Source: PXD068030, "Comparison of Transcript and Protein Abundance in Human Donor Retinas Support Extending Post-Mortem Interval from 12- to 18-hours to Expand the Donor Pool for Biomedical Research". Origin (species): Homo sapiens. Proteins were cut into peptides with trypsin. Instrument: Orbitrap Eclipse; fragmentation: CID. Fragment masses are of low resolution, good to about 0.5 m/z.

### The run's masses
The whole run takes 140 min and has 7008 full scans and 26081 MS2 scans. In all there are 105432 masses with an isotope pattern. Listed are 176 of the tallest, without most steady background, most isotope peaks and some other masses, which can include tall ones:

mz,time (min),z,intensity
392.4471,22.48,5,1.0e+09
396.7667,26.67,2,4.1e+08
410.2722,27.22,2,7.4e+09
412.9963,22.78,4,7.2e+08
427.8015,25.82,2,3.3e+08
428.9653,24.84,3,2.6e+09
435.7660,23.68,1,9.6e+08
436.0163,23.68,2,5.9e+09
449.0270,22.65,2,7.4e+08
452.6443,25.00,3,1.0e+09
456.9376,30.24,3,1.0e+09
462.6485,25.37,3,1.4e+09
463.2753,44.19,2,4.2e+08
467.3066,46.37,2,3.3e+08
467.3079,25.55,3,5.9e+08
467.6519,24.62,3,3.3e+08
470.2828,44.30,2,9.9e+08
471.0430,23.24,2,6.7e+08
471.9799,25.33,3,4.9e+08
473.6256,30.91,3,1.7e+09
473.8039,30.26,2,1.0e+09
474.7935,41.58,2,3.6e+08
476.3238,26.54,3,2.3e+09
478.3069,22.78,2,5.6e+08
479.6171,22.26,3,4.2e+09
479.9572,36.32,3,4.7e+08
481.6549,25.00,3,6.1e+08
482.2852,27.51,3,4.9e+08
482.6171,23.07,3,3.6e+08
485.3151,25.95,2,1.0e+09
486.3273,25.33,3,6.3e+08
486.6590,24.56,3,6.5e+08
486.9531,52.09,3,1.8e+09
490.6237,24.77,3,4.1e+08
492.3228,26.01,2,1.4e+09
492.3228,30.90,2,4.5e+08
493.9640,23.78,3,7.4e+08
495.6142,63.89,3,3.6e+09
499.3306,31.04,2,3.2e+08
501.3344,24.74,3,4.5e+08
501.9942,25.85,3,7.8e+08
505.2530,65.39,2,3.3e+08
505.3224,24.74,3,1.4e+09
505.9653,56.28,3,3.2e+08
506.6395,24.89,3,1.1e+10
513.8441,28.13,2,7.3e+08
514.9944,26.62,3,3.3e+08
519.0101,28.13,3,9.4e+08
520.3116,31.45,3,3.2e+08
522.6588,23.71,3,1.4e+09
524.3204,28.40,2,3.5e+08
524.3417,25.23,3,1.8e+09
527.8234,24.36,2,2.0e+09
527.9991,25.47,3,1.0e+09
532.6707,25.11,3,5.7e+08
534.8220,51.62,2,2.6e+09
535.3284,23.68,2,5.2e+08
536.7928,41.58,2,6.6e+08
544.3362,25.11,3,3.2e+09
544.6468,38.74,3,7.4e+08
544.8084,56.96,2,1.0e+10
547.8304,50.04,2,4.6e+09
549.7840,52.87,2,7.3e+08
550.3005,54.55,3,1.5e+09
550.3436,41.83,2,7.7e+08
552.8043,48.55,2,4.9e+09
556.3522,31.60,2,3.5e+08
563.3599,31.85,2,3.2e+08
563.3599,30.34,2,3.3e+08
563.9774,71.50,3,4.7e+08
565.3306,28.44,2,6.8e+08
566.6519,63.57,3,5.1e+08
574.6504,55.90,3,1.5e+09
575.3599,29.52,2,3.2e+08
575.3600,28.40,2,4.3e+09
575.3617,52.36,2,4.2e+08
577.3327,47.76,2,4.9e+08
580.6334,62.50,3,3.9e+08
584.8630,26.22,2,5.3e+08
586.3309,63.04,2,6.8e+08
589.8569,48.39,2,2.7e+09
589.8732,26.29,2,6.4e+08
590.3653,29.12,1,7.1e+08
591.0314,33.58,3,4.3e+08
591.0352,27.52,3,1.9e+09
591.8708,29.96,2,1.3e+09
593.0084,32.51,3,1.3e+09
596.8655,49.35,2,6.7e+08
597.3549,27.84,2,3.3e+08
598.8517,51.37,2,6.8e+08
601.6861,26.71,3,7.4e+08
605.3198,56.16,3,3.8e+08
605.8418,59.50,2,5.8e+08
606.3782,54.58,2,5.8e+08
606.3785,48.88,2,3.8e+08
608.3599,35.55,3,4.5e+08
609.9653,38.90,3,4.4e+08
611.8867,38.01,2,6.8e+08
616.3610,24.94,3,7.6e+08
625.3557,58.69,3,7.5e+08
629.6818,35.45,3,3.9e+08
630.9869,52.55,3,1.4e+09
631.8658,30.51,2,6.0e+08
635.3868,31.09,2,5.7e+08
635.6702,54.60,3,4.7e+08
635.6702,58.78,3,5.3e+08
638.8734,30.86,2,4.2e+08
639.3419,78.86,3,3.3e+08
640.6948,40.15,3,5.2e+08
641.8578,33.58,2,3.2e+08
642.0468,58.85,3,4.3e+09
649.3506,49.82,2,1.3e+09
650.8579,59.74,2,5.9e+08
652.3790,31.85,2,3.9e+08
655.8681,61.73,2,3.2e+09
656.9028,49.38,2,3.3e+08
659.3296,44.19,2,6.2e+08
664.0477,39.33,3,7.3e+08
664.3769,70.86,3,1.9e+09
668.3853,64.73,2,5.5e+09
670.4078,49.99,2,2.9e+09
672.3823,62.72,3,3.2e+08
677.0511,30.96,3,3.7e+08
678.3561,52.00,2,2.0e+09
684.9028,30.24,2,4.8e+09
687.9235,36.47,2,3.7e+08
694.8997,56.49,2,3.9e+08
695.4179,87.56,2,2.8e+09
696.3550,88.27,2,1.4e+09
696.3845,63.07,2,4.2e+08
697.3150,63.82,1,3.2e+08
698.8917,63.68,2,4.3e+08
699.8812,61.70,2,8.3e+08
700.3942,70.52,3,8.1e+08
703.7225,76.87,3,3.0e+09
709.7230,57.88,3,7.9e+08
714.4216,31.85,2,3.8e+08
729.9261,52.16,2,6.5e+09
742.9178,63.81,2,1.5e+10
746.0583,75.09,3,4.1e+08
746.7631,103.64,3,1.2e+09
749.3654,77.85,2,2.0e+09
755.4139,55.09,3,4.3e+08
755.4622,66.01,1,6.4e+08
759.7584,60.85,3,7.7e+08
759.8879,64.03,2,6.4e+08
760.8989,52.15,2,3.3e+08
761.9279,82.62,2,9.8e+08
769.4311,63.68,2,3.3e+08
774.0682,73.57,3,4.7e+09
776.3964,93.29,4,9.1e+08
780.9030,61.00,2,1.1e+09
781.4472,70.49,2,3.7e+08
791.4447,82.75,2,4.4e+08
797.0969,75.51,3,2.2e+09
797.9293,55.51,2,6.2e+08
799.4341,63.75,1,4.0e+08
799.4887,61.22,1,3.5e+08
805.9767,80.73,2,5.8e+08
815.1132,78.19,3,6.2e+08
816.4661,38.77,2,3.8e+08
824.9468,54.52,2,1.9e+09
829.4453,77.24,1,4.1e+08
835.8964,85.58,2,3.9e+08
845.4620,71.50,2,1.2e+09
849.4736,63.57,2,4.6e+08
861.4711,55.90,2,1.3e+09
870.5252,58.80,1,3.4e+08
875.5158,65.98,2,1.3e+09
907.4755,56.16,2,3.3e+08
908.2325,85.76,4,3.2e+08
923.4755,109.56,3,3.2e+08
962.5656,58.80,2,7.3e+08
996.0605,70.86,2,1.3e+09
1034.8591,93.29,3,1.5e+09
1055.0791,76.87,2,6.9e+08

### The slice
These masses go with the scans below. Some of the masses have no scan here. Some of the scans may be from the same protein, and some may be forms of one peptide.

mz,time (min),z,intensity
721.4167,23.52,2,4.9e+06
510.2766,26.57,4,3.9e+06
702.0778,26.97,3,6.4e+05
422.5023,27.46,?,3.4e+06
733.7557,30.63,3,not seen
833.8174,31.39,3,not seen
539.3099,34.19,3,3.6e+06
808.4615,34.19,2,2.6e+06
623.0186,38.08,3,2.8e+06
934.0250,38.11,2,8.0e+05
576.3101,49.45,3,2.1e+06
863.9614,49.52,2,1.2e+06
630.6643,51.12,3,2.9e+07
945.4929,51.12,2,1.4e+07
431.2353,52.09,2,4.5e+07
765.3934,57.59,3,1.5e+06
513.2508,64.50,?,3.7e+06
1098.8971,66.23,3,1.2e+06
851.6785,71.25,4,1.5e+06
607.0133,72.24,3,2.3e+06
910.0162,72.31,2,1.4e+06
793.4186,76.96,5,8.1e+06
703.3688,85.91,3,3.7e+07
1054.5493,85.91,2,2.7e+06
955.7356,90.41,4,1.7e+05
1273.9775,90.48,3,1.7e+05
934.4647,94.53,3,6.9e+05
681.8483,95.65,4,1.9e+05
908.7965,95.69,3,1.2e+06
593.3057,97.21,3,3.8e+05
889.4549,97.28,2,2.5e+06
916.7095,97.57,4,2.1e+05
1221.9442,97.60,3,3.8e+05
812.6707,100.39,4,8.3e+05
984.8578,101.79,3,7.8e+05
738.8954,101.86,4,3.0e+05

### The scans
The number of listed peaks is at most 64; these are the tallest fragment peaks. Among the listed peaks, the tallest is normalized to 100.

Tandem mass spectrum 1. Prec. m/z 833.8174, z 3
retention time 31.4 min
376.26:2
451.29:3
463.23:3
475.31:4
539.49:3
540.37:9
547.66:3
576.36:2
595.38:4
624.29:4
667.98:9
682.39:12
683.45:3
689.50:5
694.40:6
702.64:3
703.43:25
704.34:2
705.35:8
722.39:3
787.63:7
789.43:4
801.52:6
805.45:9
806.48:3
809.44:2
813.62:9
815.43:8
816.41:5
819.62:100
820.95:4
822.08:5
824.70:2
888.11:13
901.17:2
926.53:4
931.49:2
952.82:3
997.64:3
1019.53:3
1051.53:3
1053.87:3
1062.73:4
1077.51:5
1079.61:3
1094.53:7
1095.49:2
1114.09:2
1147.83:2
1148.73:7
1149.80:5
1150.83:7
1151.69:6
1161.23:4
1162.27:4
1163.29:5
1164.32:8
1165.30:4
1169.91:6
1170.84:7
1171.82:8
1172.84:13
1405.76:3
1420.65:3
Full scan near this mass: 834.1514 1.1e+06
Peaks accounted for: 451.29 [y1], 595.38 [y3], 682.39 [y4], 926.53 [y6], 997.64 [y7], 1094.53 [y8], 1420.65 [y12], 376.26 [b1], 463.23 [b2], 1079.61 [b5], 540.37 [b5^2+], 667.98 [b8^2+], 1405.76 [b9], 703.43 [b9^2+], 787.63 [b11^2+], 683.45 [y4 isotope], 1095.49 [y8 isotope]
Candidate: (tmtpro)-ASPSK(tmtpro)PASAPASR(cit)SGSK(tmtpro) 90%
Source protein: Microtubule-associated protein 4 (MAP4, P27816)

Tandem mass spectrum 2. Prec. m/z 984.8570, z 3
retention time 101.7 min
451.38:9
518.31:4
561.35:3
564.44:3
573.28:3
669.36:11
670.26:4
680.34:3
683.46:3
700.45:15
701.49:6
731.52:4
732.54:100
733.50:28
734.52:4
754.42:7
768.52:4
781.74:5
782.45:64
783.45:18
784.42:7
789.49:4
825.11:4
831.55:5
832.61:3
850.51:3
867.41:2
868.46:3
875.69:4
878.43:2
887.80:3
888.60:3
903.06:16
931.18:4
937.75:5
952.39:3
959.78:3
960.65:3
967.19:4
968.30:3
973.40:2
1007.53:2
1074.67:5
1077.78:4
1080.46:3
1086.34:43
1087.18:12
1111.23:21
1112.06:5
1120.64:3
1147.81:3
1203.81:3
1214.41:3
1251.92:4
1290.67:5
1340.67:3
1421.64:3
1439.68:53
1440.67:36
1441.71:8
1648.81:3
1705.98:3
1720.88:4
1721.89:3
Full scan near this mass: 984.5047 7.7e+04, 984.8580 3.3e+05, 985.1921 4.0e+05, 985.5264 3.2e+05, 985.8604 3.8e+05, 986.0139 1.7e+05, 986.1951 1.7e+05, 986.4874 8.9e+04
Peaks accounted for: 451.38 [y1], 564.44 [y2], 732.54 [y4], 831.55 [y5], 959.78 [y6], 1074.67 [y7], 1203.81 [y8], 1086.34 [y17^2+], 518.31 [b2], 669.36 [b3], 782.45 [b4], 768.52 [b11^2+], 1648.81 [b12], 825.11 [b12^2+], 875.69 [b13^2+], 1111.23 [b17^2+], 700.45 [y10-H2O^2+], 754.42 [a4], 670.26 [b3 isotope], 733.50 [y4 isotope], 783.45 [b4 isotope], 832.61 [y5 isotope]
Candidate: (tmtpro)-NVC(triox)LPPEMEVALTEDQVPALK(tmtpro) 90%
Source protein: Microtubule-associated protein 4 (MAP4, P27816)

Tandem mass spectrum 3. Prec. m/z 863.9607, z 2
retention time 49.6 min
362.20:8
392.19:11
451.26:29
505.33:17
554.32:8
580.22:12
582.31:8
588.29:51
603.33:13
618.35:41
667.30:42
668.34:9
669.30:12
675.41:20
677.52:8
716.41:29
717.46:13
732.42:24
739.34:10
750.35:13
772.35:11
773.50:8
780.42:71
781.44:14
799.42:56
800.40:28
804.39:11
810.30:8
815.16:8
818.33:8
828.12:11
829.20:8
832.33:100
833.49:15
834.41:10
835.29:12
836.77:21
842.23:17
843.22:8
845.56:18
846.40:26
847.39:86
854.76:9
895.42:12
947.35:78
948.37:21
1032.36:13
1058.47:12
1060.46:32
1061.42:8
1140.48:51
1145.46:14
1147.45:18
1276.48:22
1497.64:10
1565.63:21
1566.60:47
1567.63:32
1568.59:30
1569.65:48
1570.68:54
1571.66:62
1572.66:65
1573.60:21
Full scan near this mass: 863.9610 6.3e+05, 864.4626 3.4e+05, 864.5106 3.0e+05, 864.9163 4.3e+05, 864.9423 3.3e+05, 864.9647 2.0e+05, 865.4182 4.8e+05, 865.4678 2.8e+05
Peaks accounted for: 451.26 [y1], 580.22 [y2], 667.30 [y3], 780.42 [y4], 895.42 [y5], 1058.47 [y6], 1145.46 [y7], 362.20 [b1], 582.31 [b3], 669.30 [b4], 832.33 [b5], 947.35 [b6], 1060.46 [b7], 1147.45 [b8], 1276.48 [b9], 554.32 [a3], 804.39 [a5], 854.76 [prec-H2O^2+], 668.34 [y3 isotope], 781.44 [y4 isotope], 833.49 [b5 isotope], 948.37 [b6 isotope], 1061.42 [b7 isotope]
Candidate: (tmtpro)-GGYSYDISEK(tmtpro) 99%
Source protein: Microtubule-associated protein 1B (MAP1B, P46821)

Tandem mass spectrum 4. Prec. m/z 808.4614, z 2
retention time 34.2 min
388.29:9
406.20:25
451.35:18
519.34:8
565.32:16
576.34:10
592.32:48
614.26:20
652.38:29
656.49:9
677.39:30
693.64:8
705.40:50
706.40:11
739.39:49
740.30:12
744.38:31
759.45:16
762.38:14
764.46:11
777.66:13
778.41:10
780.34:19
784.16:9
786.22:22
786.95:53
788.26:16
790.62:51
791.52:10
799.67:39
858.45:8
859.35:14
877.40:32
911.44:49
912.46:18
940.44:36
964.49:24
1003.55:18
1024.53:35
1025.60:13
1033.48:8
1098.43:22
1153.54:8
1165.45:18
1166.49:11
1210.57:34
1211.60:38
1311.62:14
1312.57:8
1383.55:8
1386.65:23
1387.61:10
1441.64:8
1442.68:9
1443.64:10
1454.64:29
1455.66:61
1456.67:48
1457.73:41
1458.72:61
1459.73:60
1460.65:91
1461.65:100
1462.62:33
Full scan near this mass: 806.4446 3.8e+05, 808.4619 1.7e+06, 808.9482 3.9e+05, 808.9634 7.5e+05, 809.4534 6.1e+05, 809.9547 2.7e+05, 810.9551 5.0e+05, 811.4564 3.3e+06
Peaks accounted for: 451.35 [y1], 565.32 [y2], 652.38 [y3], 739.39 [y4], 911.44 [y6], 1024.53 [y7], 1153.54 [y8], 1210.57 [y9], 406.20 [b1], 592.32 [b3], 705.40 [b4], 877.40 [b6], 964.49 [b7], 1165.45 [b9], 859.35 [b6-H2O], 1033.48 [b8-H2O], 677.39 [a4], 799.67 [prec-H2O^2+], 706.40 [b4 isotope], 740.30 [y4 isotope], 912.46 [y6 isotope], 1025.60 [y7 isotope], 1166.49 [b9 isotope]
Candidate: (tmtpro)-TGEITASSNK(tmtpro) 99%
Source protein: Nuclear protein localization protein 4 homolog (NPLOC4, Q8TAT6)

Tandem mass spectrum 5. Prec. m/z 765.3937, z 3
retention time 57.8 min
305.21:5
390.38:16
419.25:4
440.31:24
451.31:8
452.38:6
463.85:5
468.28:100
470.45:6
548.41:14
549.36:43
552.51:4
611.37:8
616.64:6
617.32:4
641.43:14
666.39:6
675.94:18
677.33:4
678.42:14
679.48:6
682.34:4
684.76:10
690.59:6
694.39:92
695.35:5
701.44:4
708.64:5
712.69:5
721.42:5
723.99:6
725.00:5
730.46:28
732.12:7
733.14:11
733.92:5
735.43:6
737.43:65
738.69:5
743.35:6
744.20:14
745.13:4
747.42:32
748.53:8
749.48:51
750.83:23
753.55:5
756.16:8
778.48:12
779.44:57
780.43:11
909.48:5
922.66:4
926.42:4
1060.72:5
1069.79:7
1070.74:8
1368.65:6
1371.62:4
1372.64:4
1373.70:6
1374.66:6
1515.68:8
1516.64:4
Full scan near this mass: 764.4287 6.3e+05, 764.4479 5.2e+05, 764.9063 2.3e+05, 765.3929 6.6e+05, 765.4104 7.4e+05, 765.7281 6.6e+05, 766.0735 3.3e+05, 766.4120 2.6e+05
Peaks accounted for: 611.37 [y2], 682.34 [y3], 779.44 [y4], 390.38 [y4^2+], 926.42 [y5], 463.85 [y5^2+], 778.48 [b5], 641.43 [b9^2+], 1368.65 [b10], 1515.68 [b11], 922.66 [b14^2+], 675.94 [b10-H2O^2+], 749.48 [b11-H2O^2+], 780.43 [y4 isotope]
Candidate: (tmtpro)-SSTVVMQDESFPAC(cam)K(tmtpro) 99%
Source protein: Microtubule-associated protein 1B (MAP1B, P46821) (or a close relative)

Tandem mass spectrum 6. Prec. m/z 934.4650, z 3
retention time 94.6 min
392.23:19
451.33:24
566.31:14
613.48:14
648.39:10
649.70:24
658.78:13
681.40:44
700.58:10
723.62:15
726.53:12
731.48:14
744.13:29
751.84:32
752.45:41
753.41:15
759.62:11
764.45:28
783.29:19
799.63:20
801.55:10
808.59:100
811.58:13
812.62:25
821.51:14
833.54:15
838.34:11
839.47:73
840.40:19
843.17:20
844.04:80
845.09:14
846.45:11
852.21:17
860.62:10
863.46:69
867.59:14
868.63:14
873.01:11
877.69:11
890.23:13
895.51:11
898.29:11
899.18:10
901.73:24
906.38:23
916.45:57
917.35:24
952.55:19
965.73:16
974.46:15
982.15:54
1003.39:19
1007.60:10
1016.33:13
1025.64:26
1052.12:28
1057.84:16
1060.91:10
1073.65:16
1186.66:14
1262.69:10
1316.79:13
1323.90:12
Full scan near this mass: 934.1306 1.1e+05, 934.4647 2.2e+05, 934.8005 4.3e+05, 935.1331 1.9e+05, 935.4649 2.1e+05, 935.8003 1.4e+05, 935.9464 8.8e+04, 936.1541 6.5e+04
Peaks accounted for: 451.33 [y1], 566.31 [y2], 681.40 [y3], 752.45 [y4], 839.47 [y5], 952.55 [y6], 1186.66 [y8], 392.23 [b1], 812.62 [b5], 744.13 [b11^2+], 808.59 [b12^2+], 852.21 [b13^2+], 982.15 [b15^2+], 1025.64 [b16^2+], 613.48 [b10-H3PO4^2+], 759.62 [b12-H3PO4^2+], 916.45 [b14-H2O^2+], 1052.12 [y16^2+ or b17-H2O^2+], 753.41 [y4 isotope], 840.40 [y5 isotope]
Candidate: (tmtpro)-SPPLIGS(ph)ESAYESFLSADDK(tmtpro) 50%; else (tmtpro)-SPPLIGSES(ph)AYESFLSADDK(tmtpro) 35%; else (tmtpro)-S(ph)PPLIGSESAYESFLSADDK(tmtpro) 5%
The fragments leave the site open.
Source protein: Microtubule-associated protein 1B (MAP1B, P46821)

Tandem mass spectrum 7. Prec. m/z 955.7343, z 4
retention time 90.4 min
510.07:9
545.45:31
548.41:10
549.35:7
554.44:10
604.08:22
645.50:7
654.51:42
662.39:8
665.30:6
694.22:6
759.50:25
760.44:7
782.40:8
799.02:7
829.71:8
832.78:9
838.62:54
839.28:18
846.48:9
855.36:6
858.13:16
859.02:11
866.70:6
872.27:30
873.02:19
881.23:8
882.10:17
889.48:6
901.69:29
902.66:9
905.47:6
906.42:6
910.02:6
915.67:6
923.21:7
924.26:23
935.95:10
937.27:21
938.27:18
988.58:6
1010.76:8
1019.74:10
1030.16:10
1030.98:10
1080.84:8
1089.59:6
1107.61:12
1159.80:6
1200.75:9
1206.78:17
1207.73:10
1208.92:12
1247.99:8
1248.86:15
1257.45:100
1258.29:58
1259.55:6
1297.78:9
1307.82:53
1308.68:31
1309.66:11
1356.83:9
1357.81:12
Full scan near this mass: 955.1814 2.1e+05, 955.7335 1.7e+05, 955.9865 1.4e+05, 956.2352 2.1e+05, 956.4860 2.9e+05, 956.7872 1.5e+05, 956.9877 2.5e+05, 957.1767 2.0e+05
Peaks accounted for: 858.13 [y15^2+], 901.69 [y16^2+], 937.27 [y17^2+], 1030.16 [y18^2+], 1080.84 [y19^2+], 1208.92 [y21^2+], 1257.45 [y22^2+], 838.62 [y22^3+], 872.27 [y23^3+], 905.47 [y24^3+], 1107.61 [b7], 1206.78 [b8], 654.51 [b9^2+], 759.50 [y6-H2O], 1089.59 [b7-H2O], 662.39 [y5 or b3], 1307.82 [b9 or y23^2+], 1207.73 [b8 isotope]
Candidate: (tmtpro)-QTQSWTAVTPQQTWASPAEVVDLTLDEDSRR 90%
Source protein: Protein ARK2N (ARK2N, Q96B23)

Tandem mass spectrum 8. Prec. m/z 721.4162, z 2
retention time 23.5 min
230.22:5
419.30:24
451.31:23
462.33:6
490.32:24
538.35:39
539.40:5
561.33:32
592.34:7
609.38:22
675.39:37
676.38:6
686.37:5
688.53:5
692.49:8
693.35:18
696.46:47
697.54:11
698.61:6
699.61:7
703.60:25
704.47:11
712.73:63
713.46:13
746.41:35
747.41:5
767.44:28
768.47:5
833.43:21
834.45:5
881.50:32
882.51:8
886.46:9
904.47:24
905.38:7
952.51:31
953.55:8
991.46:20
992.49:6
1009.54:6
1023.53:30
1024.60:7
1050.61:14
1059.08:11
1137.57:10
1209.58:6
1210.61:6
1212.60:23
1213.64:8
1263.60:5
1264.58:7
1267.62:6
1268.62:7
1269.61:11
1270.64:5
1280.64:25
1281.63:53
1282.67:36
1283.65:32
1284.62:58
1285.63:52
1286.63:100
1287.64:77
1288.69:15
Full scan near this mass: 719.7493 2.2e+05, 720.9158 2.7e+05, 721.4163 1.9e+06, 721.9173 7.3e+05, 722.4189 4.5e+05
Peaks accounted for: 451.31 [y1], 538.35 [y2], 609.38 [y3], 696.46 [y4], 767.44 [y5], 881.50 [y6], 952.51 [y7], 1023.53 [y8], 419.30 [b1], 490.32 [b2], 561.33 [b3], 675.39 [b4], 746.41 [b5], 833.43 [b6], 904.47 [b7], 991.46 [b8], 592.34 [y3-NH3], 886.46 [b7-H2O], 462.33 [a2], 712.73 [prec-H2O^2+], 539.40 [y2 isotope], 676.38 [b4 isotope], 697.54 [y4 isotope], 747.41 [b5 isotope], 768.47 [y5 isotope], 834.45 [b6 isotope], 882.51 [y6 isotope], 905.38 [b7 isotope], 953.55 [y7 isotope], 992.49 [b8 isotope], 1024.60 [y8 isotope]
Candidate: (tmtpro)-NAANASASK(tmtpro) 99%
Source protein: Microtubule-associated protein 1B (MAP1B, P46821)

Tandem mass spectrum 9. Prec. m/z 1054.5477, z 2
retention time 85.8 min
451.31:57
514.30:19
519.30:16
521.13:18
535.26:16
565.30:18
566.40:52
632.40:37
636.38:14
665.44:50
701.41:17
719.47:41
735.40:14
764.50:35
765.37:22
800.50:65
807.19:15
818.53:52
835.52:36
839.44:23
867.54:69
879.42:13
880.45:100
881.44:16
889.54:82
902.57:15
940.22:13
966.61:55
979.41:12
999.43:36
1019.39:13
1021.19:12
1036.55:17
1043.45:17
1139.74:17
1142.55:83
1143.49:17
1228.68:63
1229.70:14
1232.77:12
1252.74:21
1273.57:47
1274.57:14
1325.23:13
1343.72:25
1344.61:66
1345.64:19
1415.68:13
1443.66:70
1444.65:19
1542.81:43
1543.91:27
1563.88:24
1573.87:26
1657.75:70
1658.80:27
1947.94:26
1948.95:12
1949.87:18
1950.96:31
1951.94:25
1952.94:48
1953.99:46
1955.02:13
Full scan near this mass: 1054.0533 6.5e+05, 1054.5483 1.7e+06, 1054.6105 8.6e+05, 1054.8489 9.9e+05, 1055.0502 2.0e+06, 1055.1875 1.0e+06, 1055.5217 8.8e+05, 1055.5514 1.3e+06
Peaks accounted for: 451.31 [y1], 566.40 [y2], 665.44 [y3], 764.50 [y4], 835.52 [y5], 966.61 [y6], 1228.68 [y8], 1343.72 [y9], 565.30 [b2], 636.38 [b3], 765.37 [b4], 880.45 [b5], 1043.45 [b6], 1142.55 [b7], 1273.57 [b8], 1344.61 [b9], 1443.66 [b10], 1542.81 [b11], 1657.75 [b12], 818.53 [y5-NH3], 1415.68 [a10], 881.44 [b5 isotope], 1143.49 [b7 isotope], 1229.70 [y8 isotope], 1274.57 [b8 isotope], 1345.64 [b9 isotope], 1444.65 [b10 isotope], 1658.80 [b12 isotope]
Candidate: (tmtpro)-MEAEDYVMAVVDK(tmtpro) 99%
Source protein: Microtubule-associated protein 1B (MAP1B, P46821)

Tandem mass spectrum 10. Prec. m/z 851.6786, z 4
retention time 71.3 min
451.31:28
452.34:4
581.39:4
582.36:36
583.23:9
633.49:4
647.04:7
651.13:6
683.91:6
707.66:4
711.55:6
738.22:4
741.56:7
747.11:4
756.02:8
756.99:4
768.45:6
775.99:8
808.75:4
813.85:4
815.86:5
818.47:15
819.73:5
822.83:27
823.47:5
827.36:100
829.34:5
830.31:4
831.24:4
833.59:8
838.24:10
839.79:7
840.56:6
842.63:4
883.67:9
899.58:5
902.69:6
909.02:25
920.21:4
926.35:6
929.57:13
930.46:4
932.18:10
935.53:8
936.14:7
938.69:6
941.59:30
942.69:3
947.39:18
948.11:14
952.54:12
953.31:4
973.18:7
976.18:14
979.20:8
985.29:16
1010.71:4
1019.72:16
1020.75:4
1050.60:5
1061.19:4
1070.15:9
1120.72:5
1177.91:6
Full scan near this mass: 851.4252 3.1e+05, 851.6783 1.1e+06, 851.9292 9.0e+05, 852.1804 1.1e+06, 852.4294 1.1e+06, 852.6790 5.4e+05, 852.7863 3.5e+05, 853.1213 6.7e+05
Peaks accounted for: 451.31 [y1], 582.36 [y2], 768.45 [y3], 756.02 [y10^2+], 1050.60 [b4], 947.39 [b11^2+], 976.18 [b12^2+], 1019.72 [b13^2+], 1070.15 [b14^2+], 952.54 [y5-H2O], 833.59 [b2-NH3], 883.67 [b10^2+ or y4], 827.36 [prec-H3PO4^4+], 452.34 [y1 isotope], 583.23 [y2 isotope]
Candidate: (tmtpro)-K(tmtpro)IAELEEEQSQGSTT(ph)NSDWMK(tmtpro) 40%; else (tmtpro)-K(tmtpro)IAELEEEQSQGSTTNS(ph)DWMK(tmtpro) 35%; else (tmtpro)-K(tmtpro)IAELEEEQSQGST(ph)TNSDWMK(tmtpro) 10%; else (tmtpro)-K(tmtpro)IAELEEEQSQGS(ph)TTNSDWMK(tmtpro) 5%
The fragments leave the site open.
Source protein: Microtubule-associated protein 1B (MAP1B, P46821)

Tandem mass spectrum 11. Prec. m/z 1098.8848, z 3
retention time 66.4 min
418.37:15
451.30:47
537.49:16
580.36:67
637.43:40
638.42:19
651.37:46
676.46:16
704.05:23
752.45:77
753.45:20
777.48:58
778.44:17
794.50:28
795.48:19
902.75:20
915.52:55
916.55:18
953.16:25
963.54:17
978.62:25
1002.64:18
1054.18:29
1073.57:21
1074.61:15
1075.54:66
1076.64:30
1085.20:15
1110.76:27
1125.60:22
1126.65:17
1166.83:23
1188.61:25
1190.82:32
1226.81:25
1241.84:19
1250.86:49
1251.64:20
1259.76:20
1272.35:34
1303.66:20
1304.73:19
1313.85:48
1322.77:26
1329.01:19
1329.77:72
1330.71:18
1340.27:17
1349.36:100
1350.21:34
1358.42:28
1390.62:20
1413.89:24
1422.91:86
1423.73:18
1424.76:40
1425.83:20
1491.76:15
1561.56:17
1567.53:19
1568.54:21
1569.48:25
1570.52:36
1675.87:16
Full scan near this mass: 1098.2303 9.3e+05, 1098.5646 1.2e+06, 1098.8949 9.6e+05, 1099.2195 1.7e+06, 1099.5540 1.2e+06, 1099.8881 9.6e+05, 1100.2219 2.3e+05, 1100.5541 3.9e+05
Peaks accounted for: 451.30 [y1], 580.36 [y2], 651.37 [y3], 752.45 [y4], 915.52 [y5], 1075.54 [y6], 1188.61 [y7], 1303.66 [y8], 1390.62 [y9], 1491.76 [y10], 1259.76 [y19^2+], 418.37 [b1], 676.46 [b3], 777.48 [b4], 1002.64 [b6], 1073.57 [b7], 537.49 [b7^2+], 1424.76 [b10], 902.75 [b13^2+], 953.16 [b14^2+], 1054.18 [b16^2+], 1110.76 [b17^2+], 1190.82 [b18^2+], 1272.35 [b19^2+], 1322.77 [b20^2+], 1358.42 [b21^2+], 1422.91 [b22^2+], 1313.85 [b20-H2O^2+], 1349.36 [b21-H2O^2+], 1413.89 [b22-H2O^2+], 753.45 [y4 isotope], 778.44 [b4 isotope], 916.55 [y5 isotope], 1074.61 [b7 isotope], 1076.64 [y6 isotope], 1304.73 [y8 isotope], 1425.83 [b10 isotope]
Candidate: (tmtpro)-ITR(cit)TPQASTYSYETSDLC(cam)YTAEK(tmtpro) 90%
Source protein: Microtubule-associated protein 1B (MAP1B, P46821)

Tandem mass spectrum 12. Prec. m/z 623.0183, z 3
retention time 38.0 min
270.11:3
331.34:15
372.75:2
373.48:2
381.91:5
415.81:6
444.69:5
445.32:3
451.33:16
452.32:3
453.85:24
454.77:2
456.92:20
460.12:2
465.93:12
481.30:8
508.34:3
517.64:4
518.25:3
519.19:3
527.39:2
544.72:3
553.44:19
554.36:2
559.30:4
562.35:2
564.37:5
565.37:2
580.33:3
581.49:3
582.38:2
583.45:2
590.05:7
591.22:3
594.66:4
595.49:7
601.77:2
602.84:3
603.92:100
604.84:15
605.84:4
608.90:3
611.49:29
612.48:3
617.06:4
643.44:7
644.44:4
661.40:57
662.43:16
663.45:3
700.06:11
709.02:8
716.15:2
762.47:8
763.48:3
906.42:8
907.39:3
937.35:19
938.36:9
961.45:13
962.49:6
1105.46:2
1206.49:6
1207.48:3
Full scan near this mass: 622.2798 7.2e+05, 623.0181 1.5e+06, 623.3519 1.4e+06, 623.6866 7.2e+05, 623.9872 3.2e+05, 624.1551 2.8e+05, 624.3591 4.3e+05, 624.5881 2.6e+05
Peaks accounted for: 451.33 [y1], 564.37 [y2], 661.40 [y3], 331.34 [y3^2+], 762.47 [y4], 465.93 [y6^2+], 562.35 [b3], 937.35 [b7], 1105.46 [b9], 553.44 [b9^2+], 1206.49 [b10], 603.92 [b10^2+], 709.02 [b12^2+], 456.92 [y6-H2O^2+], 700.06 [b12-H2O^2+], 452.32 [y1 isotope], 565.37 [y2 isotope], 662.43 [y3 isotope], 763.48 [y4 isotope], 938.36 [b7 isotope], 1207.48 [b10 isotope]
Candidate: (tmtpro)-GEASSSNPATPIK(tmtpro) 99%
Source protein: Golgin subfamily A member 3 (GOLGA3, Q08378)

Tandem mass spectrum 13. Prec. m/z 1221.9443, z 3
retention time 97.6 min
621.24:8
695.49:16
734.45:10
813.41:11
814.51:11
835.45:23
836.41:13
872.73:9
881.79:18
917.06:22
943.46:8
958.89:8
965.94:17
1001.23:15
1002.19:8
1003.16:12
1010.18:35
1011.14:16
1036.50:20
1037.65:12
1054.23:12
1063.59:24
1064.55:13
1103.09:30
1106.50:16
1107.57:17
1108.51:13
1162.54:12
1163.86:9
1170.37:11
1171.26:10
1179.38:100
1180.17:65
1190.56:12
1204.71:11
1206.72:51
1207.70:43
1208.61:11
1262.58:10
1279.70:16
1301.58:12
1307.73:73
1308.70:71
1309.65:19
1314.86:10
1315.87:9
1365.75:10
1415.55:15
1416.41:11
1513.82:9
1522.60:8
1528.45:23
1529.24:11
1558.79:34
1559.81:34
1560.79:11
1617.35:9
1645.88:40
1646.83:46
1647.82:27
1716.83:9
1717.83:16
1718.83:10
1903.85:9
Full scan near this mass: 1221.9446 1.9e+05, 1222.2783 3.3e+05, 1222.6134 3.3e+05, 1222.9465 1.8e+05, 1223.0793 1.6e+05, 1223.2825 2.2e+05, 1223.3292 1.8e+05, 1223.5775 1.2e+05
Compared with scan 7, the neutral mass is about 156.10 Da lighter. Recurring here: that scan's b7 and b8. Moved by the same mass, divided by the ion's charge: scan 7's y22^2+ to 1179.38 (y21^2+ here).
Peaks accounted for: 621.24 [y5], 734.45 [y6], 835.45 [y7], 1063.59 [y9], 1162.54 [y10], 1558.79 [y14], 1645.88 [y15], 1716.83 [y16], 1179.38 [y21^2+], 1314.86 [y24^2+], 1036.50 [b6], 1107.57 [b7], 1206.72 [b8], 1307.73 [b9], 1010.18 [b15^2+], 1415.55 [b23^2+], 1522.60 [b25^2+], 1001.23 [b15-H2O^2+], 836.41 [y7 isotope], 1037.65 [b6 isotope], 1064.55 [y9 isotope], 1108.51 [b7 isotope], 1207.70 [b8 isotope], 1308.70 [b9 isotope], 1559.81 [y14 isotope], 1646.83 [y15 isotope]
Candidate: (tmtpro)-QTQSWTAVTPQQTWASPAEVVDLTLDEDSR 90%
Source protein: Protein ARK2N (ARK2N, Q96B23)

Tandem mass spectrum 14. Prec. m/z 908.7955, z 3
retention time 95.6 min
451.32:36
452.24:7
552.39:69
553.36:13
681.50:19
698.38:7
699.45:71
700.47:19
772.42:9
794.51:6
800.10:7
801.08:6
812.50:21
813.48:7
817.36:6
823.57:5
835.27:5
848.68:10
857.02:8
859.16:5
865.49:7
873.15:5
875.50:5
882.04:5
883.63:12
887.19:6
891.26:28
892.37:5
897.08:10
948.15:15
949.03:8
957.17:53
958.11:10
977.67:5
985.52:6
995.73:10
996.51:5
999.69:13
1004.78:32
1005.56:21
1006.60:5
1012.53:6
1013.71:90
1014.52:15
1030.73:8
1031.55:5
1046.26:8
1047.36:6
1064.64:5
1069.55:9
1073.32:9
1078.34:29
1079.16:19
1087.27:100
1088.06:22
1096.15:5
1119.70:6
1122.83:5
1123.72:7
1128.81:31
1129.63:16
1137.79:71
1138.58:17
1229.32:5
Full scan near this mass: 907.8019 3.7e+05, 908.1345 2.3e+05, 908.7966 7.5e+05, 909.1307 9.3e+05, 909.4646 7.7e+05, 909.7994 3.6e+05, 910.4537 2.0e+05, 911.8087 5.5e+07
Peaks accounted for: 451.32 [y1], 552.39 [y2], 699.45 [y3], 812.50 [y4], 883.63 [y5], 1012.53 [y6], 985.52 [b9], 857.02 [b15^2+], 957.17 [b17^2+], 1013.71 [b18^2+], 1087.27 [b19^2+], 1137.79 [b20^2+], 681.50 [y3-H2O], 794.51 [y4-H2O], 948.15 [b17-H2O^2+], 1128.81 [b20-H2O^2+], 452.24 [y1 isotope], 553.36 [y2 isotope], 700.47 [y3 isotope], 813.48 [y4 isotope]
Candidate: LHDVNSDGFLDEQELEALFTK(tmtpro) 99%
Source protein: Nucleobindin-2 (NUCB2, P80303)

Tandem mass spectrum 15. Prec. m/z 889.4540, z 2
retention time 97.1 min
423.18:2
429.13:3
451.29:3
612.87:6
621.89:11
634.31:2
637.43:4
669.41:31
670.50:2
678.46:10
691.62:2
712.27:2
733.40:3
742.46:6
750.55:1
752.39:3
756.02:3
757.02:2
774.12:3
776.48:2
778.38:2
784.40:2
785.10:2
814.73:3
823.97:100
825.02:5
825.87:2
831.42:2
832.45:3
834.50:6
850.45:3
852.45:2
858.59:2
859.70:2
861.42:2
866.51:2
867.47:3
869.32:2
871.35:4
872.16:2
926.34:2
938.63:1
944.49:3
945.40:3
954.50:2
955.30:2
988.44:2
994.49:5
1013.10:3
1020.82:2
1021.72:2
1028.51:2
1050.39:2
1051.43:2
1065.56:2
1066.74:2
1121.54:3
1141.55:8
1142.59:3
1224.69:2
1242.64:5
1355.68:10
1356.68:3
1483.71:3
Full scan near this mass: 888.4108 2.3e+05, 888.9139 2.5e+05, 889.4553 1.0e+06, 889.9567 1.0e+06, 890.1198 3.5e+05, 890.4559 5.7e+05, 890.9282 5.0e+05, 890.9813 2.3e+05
Peaks accounted for: 423.18 [y3], 637.43 [y5], 784.40 [y6], 944.49 [y7], 834.50 [b5], 994.49 [b6], 1141.55 [b7], 1242.64 [b8], 1355.68 [b9], 1483.71 [b10], 1142.59 [b7 isotope], 1356.68 [b9 isotope]
Candidate: (tmtpro)-SIEEAC(cam)FTLQYL 90%
Source protein: Microtubule-associated protein 1B (MAP1B, P46821)

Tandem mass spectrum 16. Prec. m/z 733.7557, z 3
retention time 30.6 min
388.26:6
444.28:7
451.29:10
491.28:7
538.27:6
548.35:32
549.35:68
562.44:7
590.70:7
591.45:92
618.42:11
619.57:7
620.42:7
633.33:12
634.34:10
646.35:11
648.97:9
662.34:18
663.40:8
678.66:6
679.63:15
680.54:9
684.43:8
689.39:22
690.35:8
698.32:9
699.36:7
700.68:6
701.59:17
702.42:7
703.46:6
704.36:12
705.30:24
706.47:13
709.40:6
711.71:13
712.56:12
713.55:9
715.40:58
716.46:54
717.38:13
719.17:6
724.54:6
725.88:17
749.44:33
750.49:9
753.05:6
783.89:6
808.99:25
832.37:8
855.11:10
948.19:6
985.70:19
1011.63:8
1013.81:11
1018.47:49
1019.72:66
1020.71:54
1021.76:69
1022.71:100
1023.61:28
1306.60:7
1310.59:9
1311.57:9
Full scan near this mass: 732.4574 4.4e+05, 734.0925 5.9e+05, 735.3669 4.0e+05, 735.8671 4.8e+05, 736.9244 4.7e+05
Peaks accounted for: 451.29 [y1], 538.27 [y2], 749.44 [y4], 591.45 [y5^2+], 648.97 [y6^2+], 684.43 [y7^2+], 783.89 [y9^2+], 855.11 [y11^2+], 491.28 [b2], 562.44 [b3], 633.33 [b4], 704.36 [b5], 832.37 [b6], 1018.47 [b8], 725.88 [b9^2+], 750.49 [y4 isotope]
Candidate: (tmtpro)-GEAAAQADK(tmtpro)PNSK(tmtpro) 99%
Source protein: Inhibitor of growth protein 1 (ING1, Q9UK53)

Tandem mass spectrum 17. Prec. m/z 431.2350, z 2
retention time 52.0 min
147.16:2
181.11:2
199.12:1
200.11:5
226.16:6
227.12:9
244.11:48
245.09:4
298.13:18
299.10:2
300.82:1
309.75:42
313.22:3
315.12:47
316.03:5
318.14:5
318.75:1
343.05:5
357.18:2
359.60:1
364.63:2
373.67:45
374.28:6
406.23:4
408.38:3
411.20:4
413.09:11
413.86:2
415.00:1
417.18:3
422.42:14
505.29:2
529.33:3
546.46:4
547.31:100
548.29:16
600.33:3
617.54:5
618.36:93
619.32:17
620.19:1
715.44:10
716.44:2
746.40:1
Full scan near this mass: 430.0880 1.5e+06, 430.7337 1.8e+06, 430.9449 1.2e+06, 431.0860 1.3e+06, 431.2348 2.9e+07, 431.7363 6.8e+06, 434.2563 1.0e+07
Peaks accounted for: -
Candidate: none found

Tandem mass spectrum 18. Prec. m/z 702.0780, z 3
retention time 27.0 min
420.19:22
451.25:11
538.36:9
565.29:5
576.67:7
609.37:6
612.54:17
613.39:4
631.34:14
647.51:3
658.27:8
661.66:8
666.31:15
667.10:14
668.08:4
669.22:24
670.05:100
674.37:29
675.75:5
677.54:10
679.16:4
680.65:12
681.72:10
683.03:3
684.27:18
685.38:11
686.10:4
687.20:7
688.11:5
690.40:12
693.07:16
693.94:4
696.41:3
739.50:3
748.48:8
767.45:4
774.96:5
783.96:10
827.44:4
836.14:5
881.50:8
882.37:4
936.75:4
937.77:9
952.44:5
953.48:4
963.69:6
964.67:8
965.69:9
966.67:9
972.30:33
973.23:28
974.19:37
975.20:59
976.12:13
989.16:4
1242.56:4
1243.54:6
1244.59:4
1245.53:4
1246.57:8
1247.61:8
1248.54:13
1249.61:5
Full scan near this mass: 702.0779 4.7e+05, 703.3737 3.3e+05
Relative to scan 8, this peptide measures about 662.39 Da heavier. Shared peaks include that scan's y1, y2, y3, y5, y6 and y7.
Peaks accounted for: 451.25 [y1], 538.36 [y2], 609.37 [y3], 767.45 [y5], 881.50 [y6], 952.44 [y7], 836.14 [y11^2+], 612.54 [b6^2+], 669.22 [b7^2+], 748.48 [b9^2+], 783.96 [b10^2+], 882.37 [y6 isotope], 953.48 [y7 isotope]
Candidate: (tmtpro)-ETK(tmtpro)NAANASASK(tmtpro) 90%
Source protein: Microtubule-associated protein 1B (MAP1B, P46821)

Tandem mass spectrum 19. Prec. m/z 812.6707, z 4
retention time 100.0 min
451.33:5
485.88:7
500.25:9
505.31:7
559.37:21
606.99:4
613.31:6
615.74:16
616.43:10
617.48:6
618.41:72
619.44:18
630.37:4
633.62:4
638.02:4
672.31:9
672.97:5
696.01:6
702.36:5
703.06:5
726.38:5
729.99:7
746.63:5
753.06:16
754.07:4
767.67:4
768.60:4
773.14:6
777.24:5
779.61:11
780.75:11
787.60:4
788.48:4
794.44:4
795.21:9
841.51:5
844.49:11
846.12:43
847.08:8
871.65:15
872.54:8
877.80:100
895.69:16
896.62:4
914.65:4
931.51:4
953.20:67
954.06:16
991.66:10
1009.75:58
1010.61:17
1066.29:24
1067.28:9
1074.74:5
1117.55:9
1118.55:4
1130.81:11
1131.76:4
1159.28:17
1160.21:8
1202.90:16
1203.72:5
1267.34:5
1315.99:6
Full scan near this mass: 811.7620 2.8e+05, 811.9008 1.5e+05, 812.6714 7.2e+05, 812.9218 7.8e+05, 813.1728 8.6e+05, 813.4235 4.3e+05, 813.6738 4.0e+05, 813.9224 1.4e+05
Peaks accounted for: 638.02 [y11^2+], 702.36 [y12^2+], 753.06 [y13^2+], 846.12 [y14^2+], 895.69 [y15^2+], 953.20 [y16^2+], 1009.75 [y17^2+], 1066.29 [y18^2+], 1130.81 [y19^2+], 1159.28 [y20^2+], 1202.90 [y21^2+], 1267.34 [y22^2+], 877.80 [y23^3+], 505.31 [b2], 618.41 [b3], 844.49 [b5], 931.51 [b6], 1117.55 [b8], 559.37 [b8^2+], 779.61 [b12^2+], 619.44 [b3 isotope], 1118.55 [b8 isotope]
Candidate: (tmtpro)-EALPESGELLDVWTELQDIHDAHGLR 99%
Source protein: Aftiphilin (AFTPH, Q6ULP2)

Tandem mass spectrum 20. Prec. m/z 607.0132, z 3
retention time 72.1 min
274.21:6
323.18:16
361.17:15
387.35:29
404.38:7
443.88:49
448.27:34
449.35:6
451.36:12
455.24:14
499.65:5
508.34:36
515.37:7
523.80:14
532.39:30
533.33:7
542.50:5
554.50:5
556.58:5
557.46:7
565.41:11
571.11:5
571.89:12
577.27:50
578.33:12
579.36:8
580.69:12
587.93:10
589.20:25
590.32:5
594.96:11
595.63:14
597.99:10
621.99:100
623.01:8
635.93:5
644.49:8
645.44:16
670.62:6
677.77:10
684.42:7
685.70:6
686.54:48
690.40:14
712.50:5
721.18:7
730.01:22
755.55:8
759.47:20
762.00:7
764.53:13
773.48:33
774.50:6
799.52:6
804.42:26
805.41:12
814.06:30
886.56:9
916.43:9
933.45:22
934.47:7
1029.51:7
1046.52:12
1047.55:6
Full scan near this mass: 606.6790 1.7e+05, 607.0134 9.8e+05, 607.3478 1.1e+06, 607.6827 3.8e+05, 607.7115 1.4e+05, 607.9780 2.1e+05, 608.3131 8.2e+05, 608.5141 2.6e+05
Peaks accounted for: 274.21 [y2], 361.17 [y3], 448.27 [y4], 577.27 [y5], 690.40 [y6], 804.42 [y7], 933.45 [y8], 1046.52 [y9], 523.80 [y9^2+], 587.93 [y10^2+], 644.49 [y11^2+], 404.38 [b1], 532.39 [b2], 645.44 [b3], 387.35 [b4^2+], 886.56 [b5], 443.88 [b5^2+], 508.34 [b6^2+], 565.41 [b7^2+], 621.99 [b8^2+], 686.54 [b9^2+], 730.01 [b10^2+], 916.43 [y8-NH3], 1029.51 [y9-NH3], 755.55 [b4-H2O], 764.53 [b11-H2O^2+], 814.06 [b12-H2O^2+], 773.48 [b4 or b11^2+], 449.35 [y4 isotope], 533.33 [b2 isotope], 578.33 [y5 isotope], 805.41 [y7 isotope], 934.47 [y8 isotope], 1047.55 [y9 isotope]
Candidate: (tmtpro)-VQIQLENLESSVR 99%
Source protein: Plexin-B1 (PLXNB1, O43157)

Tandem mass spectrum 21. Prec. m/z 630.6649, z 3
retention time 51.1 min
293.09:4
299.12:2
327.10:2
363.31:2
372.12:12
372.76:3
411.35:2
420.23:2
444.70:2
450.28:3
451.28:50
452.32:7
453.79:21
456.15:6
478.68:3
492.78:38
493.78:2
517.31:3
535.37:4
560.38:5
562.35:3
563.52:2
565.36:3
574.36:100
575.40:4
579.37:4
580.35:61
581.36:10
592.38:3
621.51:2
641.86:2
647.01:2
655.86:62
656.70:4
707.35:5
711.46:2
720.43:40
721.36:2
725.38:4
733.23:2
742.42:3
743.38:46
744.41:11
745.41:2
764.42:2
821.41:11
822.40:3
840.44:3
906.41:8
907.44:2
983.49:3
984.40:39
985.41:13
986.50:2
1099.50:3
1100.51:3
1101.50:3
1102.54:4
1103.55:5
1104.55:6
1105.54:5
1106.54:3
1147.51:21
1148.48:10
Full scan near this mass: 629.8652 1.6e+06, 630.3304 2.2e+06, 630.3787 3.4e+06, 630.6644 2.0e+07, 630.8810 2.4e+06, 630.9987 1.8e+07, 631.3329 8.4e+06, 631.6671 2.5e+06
Peaks accounted for: 451.28 [y1], 580.35 [y2], 743.38 [y3], 372.12 [y3^2+], 906.41 [y4], 453.79 [y4^2+], 535.37 [y5^2+], 592.38 [y7^2+], 707.35 [b4], 764.42 [b5], 821.41 [b6], 411.35 [b6^2+], 984.40 [b7], 492.78 [b7^2+], 1147.51 [b8], 574.36 [b8^2+], 655.86 [b9^2+], 720.43 [b10^2+], 562.35 [y2-H2O], 725.38 [y3-H2O], 452.32 [y1 isotope], 581.36 [y2 isotope], 744.41 [y3 isotope], 822.40 [b6 isotope], 907.44 [y4 isotope], 985.41 [b7 isotope], 1148.48 [b8 isotope]
Candidate: (tmtpro)-TSDVGGYYYEK(tmtpro) 99%
Source protein: Microtubule-associated protein 1B (MAP1B, P46821)

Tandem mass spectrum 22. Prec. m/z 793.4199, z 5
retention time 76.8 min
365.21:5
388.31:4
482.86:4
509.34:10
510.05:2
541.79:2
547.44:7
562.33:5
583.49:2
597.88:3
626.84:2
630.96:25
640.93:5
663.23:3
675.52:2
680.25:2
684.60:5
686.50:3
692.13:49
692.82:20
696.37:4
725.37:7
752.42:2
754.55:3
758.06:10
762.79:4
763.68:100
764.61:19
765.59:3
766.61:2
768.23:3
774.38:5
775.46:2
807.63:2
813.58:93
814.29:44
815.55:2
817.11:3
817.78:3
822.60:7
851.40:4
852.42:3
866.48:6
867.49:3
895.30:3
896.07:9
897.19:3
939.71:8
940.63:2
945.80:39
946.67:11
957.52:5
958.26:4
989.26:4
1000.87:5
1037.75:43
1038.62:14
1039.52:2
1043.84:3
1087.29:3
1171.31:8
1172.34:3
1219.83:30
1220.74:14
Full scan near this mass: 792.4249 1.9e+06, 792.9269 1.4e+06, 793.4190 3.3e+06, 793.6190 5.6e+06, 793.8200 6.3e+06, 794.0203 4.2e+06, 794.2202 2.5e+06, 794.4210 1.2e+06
Peaks accounted for: 758.06 [y10^2+], 939.71 [y13^2+], 1037.75 [y15^2+], 692.13 [y15^3+], 1171.31 [y18^2+], 1219.83 [y19^2+], 813.58 [y19^3+], 752.42 [b7], 851.40 [b8], 763.68 [b11^2+], 945.80 [b15^2+], 630.96 [b15^3+], 1043.84 [b17^2+], 896.07 [b14^2+ or y12^2+], 852.42 [b8 isotope]
Candidate: SSHLPTEVIEK(tmtpro)PPAVPVSFEFSDAK(tmtpro)DENER 99%
Source protein: Microtubule-associated protein 1B (MAP1B, P46821)

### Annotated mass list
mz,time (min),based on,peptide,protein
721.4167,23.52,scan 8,(tmtpro)-NAANASASK(tmtpro),MAP1B
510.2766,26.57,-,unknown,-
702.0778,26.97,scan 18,(tmtpro)-ETK(tmtpro)NAANASASK(tmtpro),MAP1B
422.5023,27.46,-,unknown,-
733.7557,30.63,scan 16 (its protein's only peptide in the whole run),(tmtpro)-GEAAAQADK(tmtpro)PNSK(tmtpro),ING1 (rests on one peptide)
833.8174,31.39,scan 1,(tmtpro)-ASPSK(tmtpro)PASAPASR(cit)SGSK(tmtpro),MAP4
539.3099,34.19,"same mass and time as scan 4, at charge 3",(tmtpro)-TGEITASSNK(tmtpro),NPLOC4
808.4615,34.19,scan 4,(tmtpro)-TGEITASSNK(tmtpro),NPLOC4
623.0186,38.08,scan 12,(tmtpro)-GEASSSNPATPIK(tmtpro),GOLGA3
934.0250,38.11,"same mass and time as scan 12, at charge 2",(tmtpro)-GEASSSNPATPIK(tmtpro),GOLGA3
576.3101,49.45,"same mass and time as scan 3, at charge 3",(tmtpro)-GGYSYDISEK(tmtpro),MAP1B
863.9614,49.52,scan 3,(tmtpro)-GGYSYDISEK(tmtpro),MAP1B
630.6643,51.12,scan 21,(tmtpro)-TSDVGGYYYEK(tmtpro),MAP1B
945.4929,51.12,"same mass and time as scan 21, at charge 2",(tmtpro)-TSDVGGYYYEK(tmtpro),MAP1B
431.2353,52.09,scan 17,unknown,-
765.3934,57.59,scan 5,(tmtpro)-SSTVVMQDESFPAC(cam)K(tmtpro),MAP1B (or a close relative)
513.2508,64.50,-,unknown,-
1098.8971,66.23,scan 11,(tmtpro)-ITR(cit)TPQASTYSYETSDLC(cam)YTAEK(tmtpro),MAP1B
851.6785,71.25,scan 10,(tmtpro)-K(tmtpro)IAELEEEQSQGSTT(ph)NSDWMK(tmtpro) (site uncertain),MAP1B
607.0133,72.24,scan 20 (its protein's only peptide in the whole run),(tmtpro)-VQIQLENLESSVR,PLXNB1 (rests on one peptide)
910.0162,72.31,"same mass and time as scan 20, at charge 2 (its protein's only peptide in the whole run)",(tmtpro)-VQIQLENLESSVR,PLXNB1 (rests on one peptide)
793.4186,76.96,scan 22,SSHLPTEVIEK(tmtpro)PPAVPVSFEFSDAK(tmtpro)DENER,MAP1B
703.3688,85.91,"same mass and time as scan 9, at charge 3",(tmtpro)-MEAEDYVMAVVDK(tmtpro),MAP1B
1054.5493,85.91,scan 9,(tmtpro)-MEAEDYVMAVVDK(tmtpro),MAP1B
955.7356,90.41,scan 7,(tmtpro)-QTQSWTAVTPQQTWASPAEVVDLTLDEDSRR,ARK2N
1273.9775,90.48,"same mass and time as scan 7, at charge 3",(tmtpro)-QTQSWTAVTPQQTWASPAEVVDLTLDEDSRR,ARK2N
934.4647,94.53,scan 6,(tmtpro)-SPPLIGS(ph)ESAYESFLSADDK(tmtpro) (site uncertain),MAP1B
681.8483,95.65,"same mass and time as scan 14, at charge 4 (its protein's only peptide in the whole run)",LHDVNSDGFLDEQELEALFTK(tmtpro),NUCB2 (rests on one peptide)
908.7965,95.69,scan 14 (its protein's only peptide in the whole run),LHDVNSDGFLDEQELEALFTK(tmtpro),NUCB2 (rests on one peptide)
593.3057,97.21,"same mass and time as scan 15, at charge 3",(tmtpro)-SIEEAC(cam)FTLQYL,MAP1B
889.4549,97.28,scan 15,(tmtpro)-SIEEAC(cam)FTLQYL,MAP1B
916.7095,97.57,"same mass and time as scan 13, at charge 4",(tmtpro)-QTQSWTAVTPQQTWASPAEVVDLTLDEDSR,ARK2N
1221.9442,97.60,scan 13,(tmtpro)-QTQSWTAVTPQQTWASPAEVVDLTLDEDSR,ARK2N
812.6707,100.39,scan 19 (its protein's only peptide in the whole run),(tmtpro)-EALPESGELLDVWTELQDIHDAHGLR,AFTPH (rests on one peptide)
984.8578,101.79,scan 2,(tmtpro)-NVC(triox)LPPEMEVALTEDQVPALK(tmtpro),MAP4
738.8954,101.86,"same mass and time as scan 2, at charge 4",(tmtpro)-NVC(triox)LPPEMEVALTEDQVPALK(tmtpro),MAP4

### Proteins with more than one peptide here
- Scans 1 and 2: 2 peptides of Microtubule-associated protein 4 (MAP4, P27816). These scans cover residues 533-553 and 786-802 of its 1152 residues.
- Scans 3, 5, 6, 8, 9, 10, 11, 15, 18, 21 and 22: 11 peptides of Microtubule-associated protein 1B (MAP1B, P46821). These scans cover residues 327-347, 377-388, 1039-1051, 1345-1374, 1400-1419, 1898-1908, 1953-1962, 2048-2070, 2319-2330 and 2451-2465 of its 2468 residues. 1 of the peptides could also come from a close relative.
- Scans 7 and 13: 2 peptides of Protein ARK2N (ARK2N, Q96B23). These scans cover residues 370-400 of its 404 residues.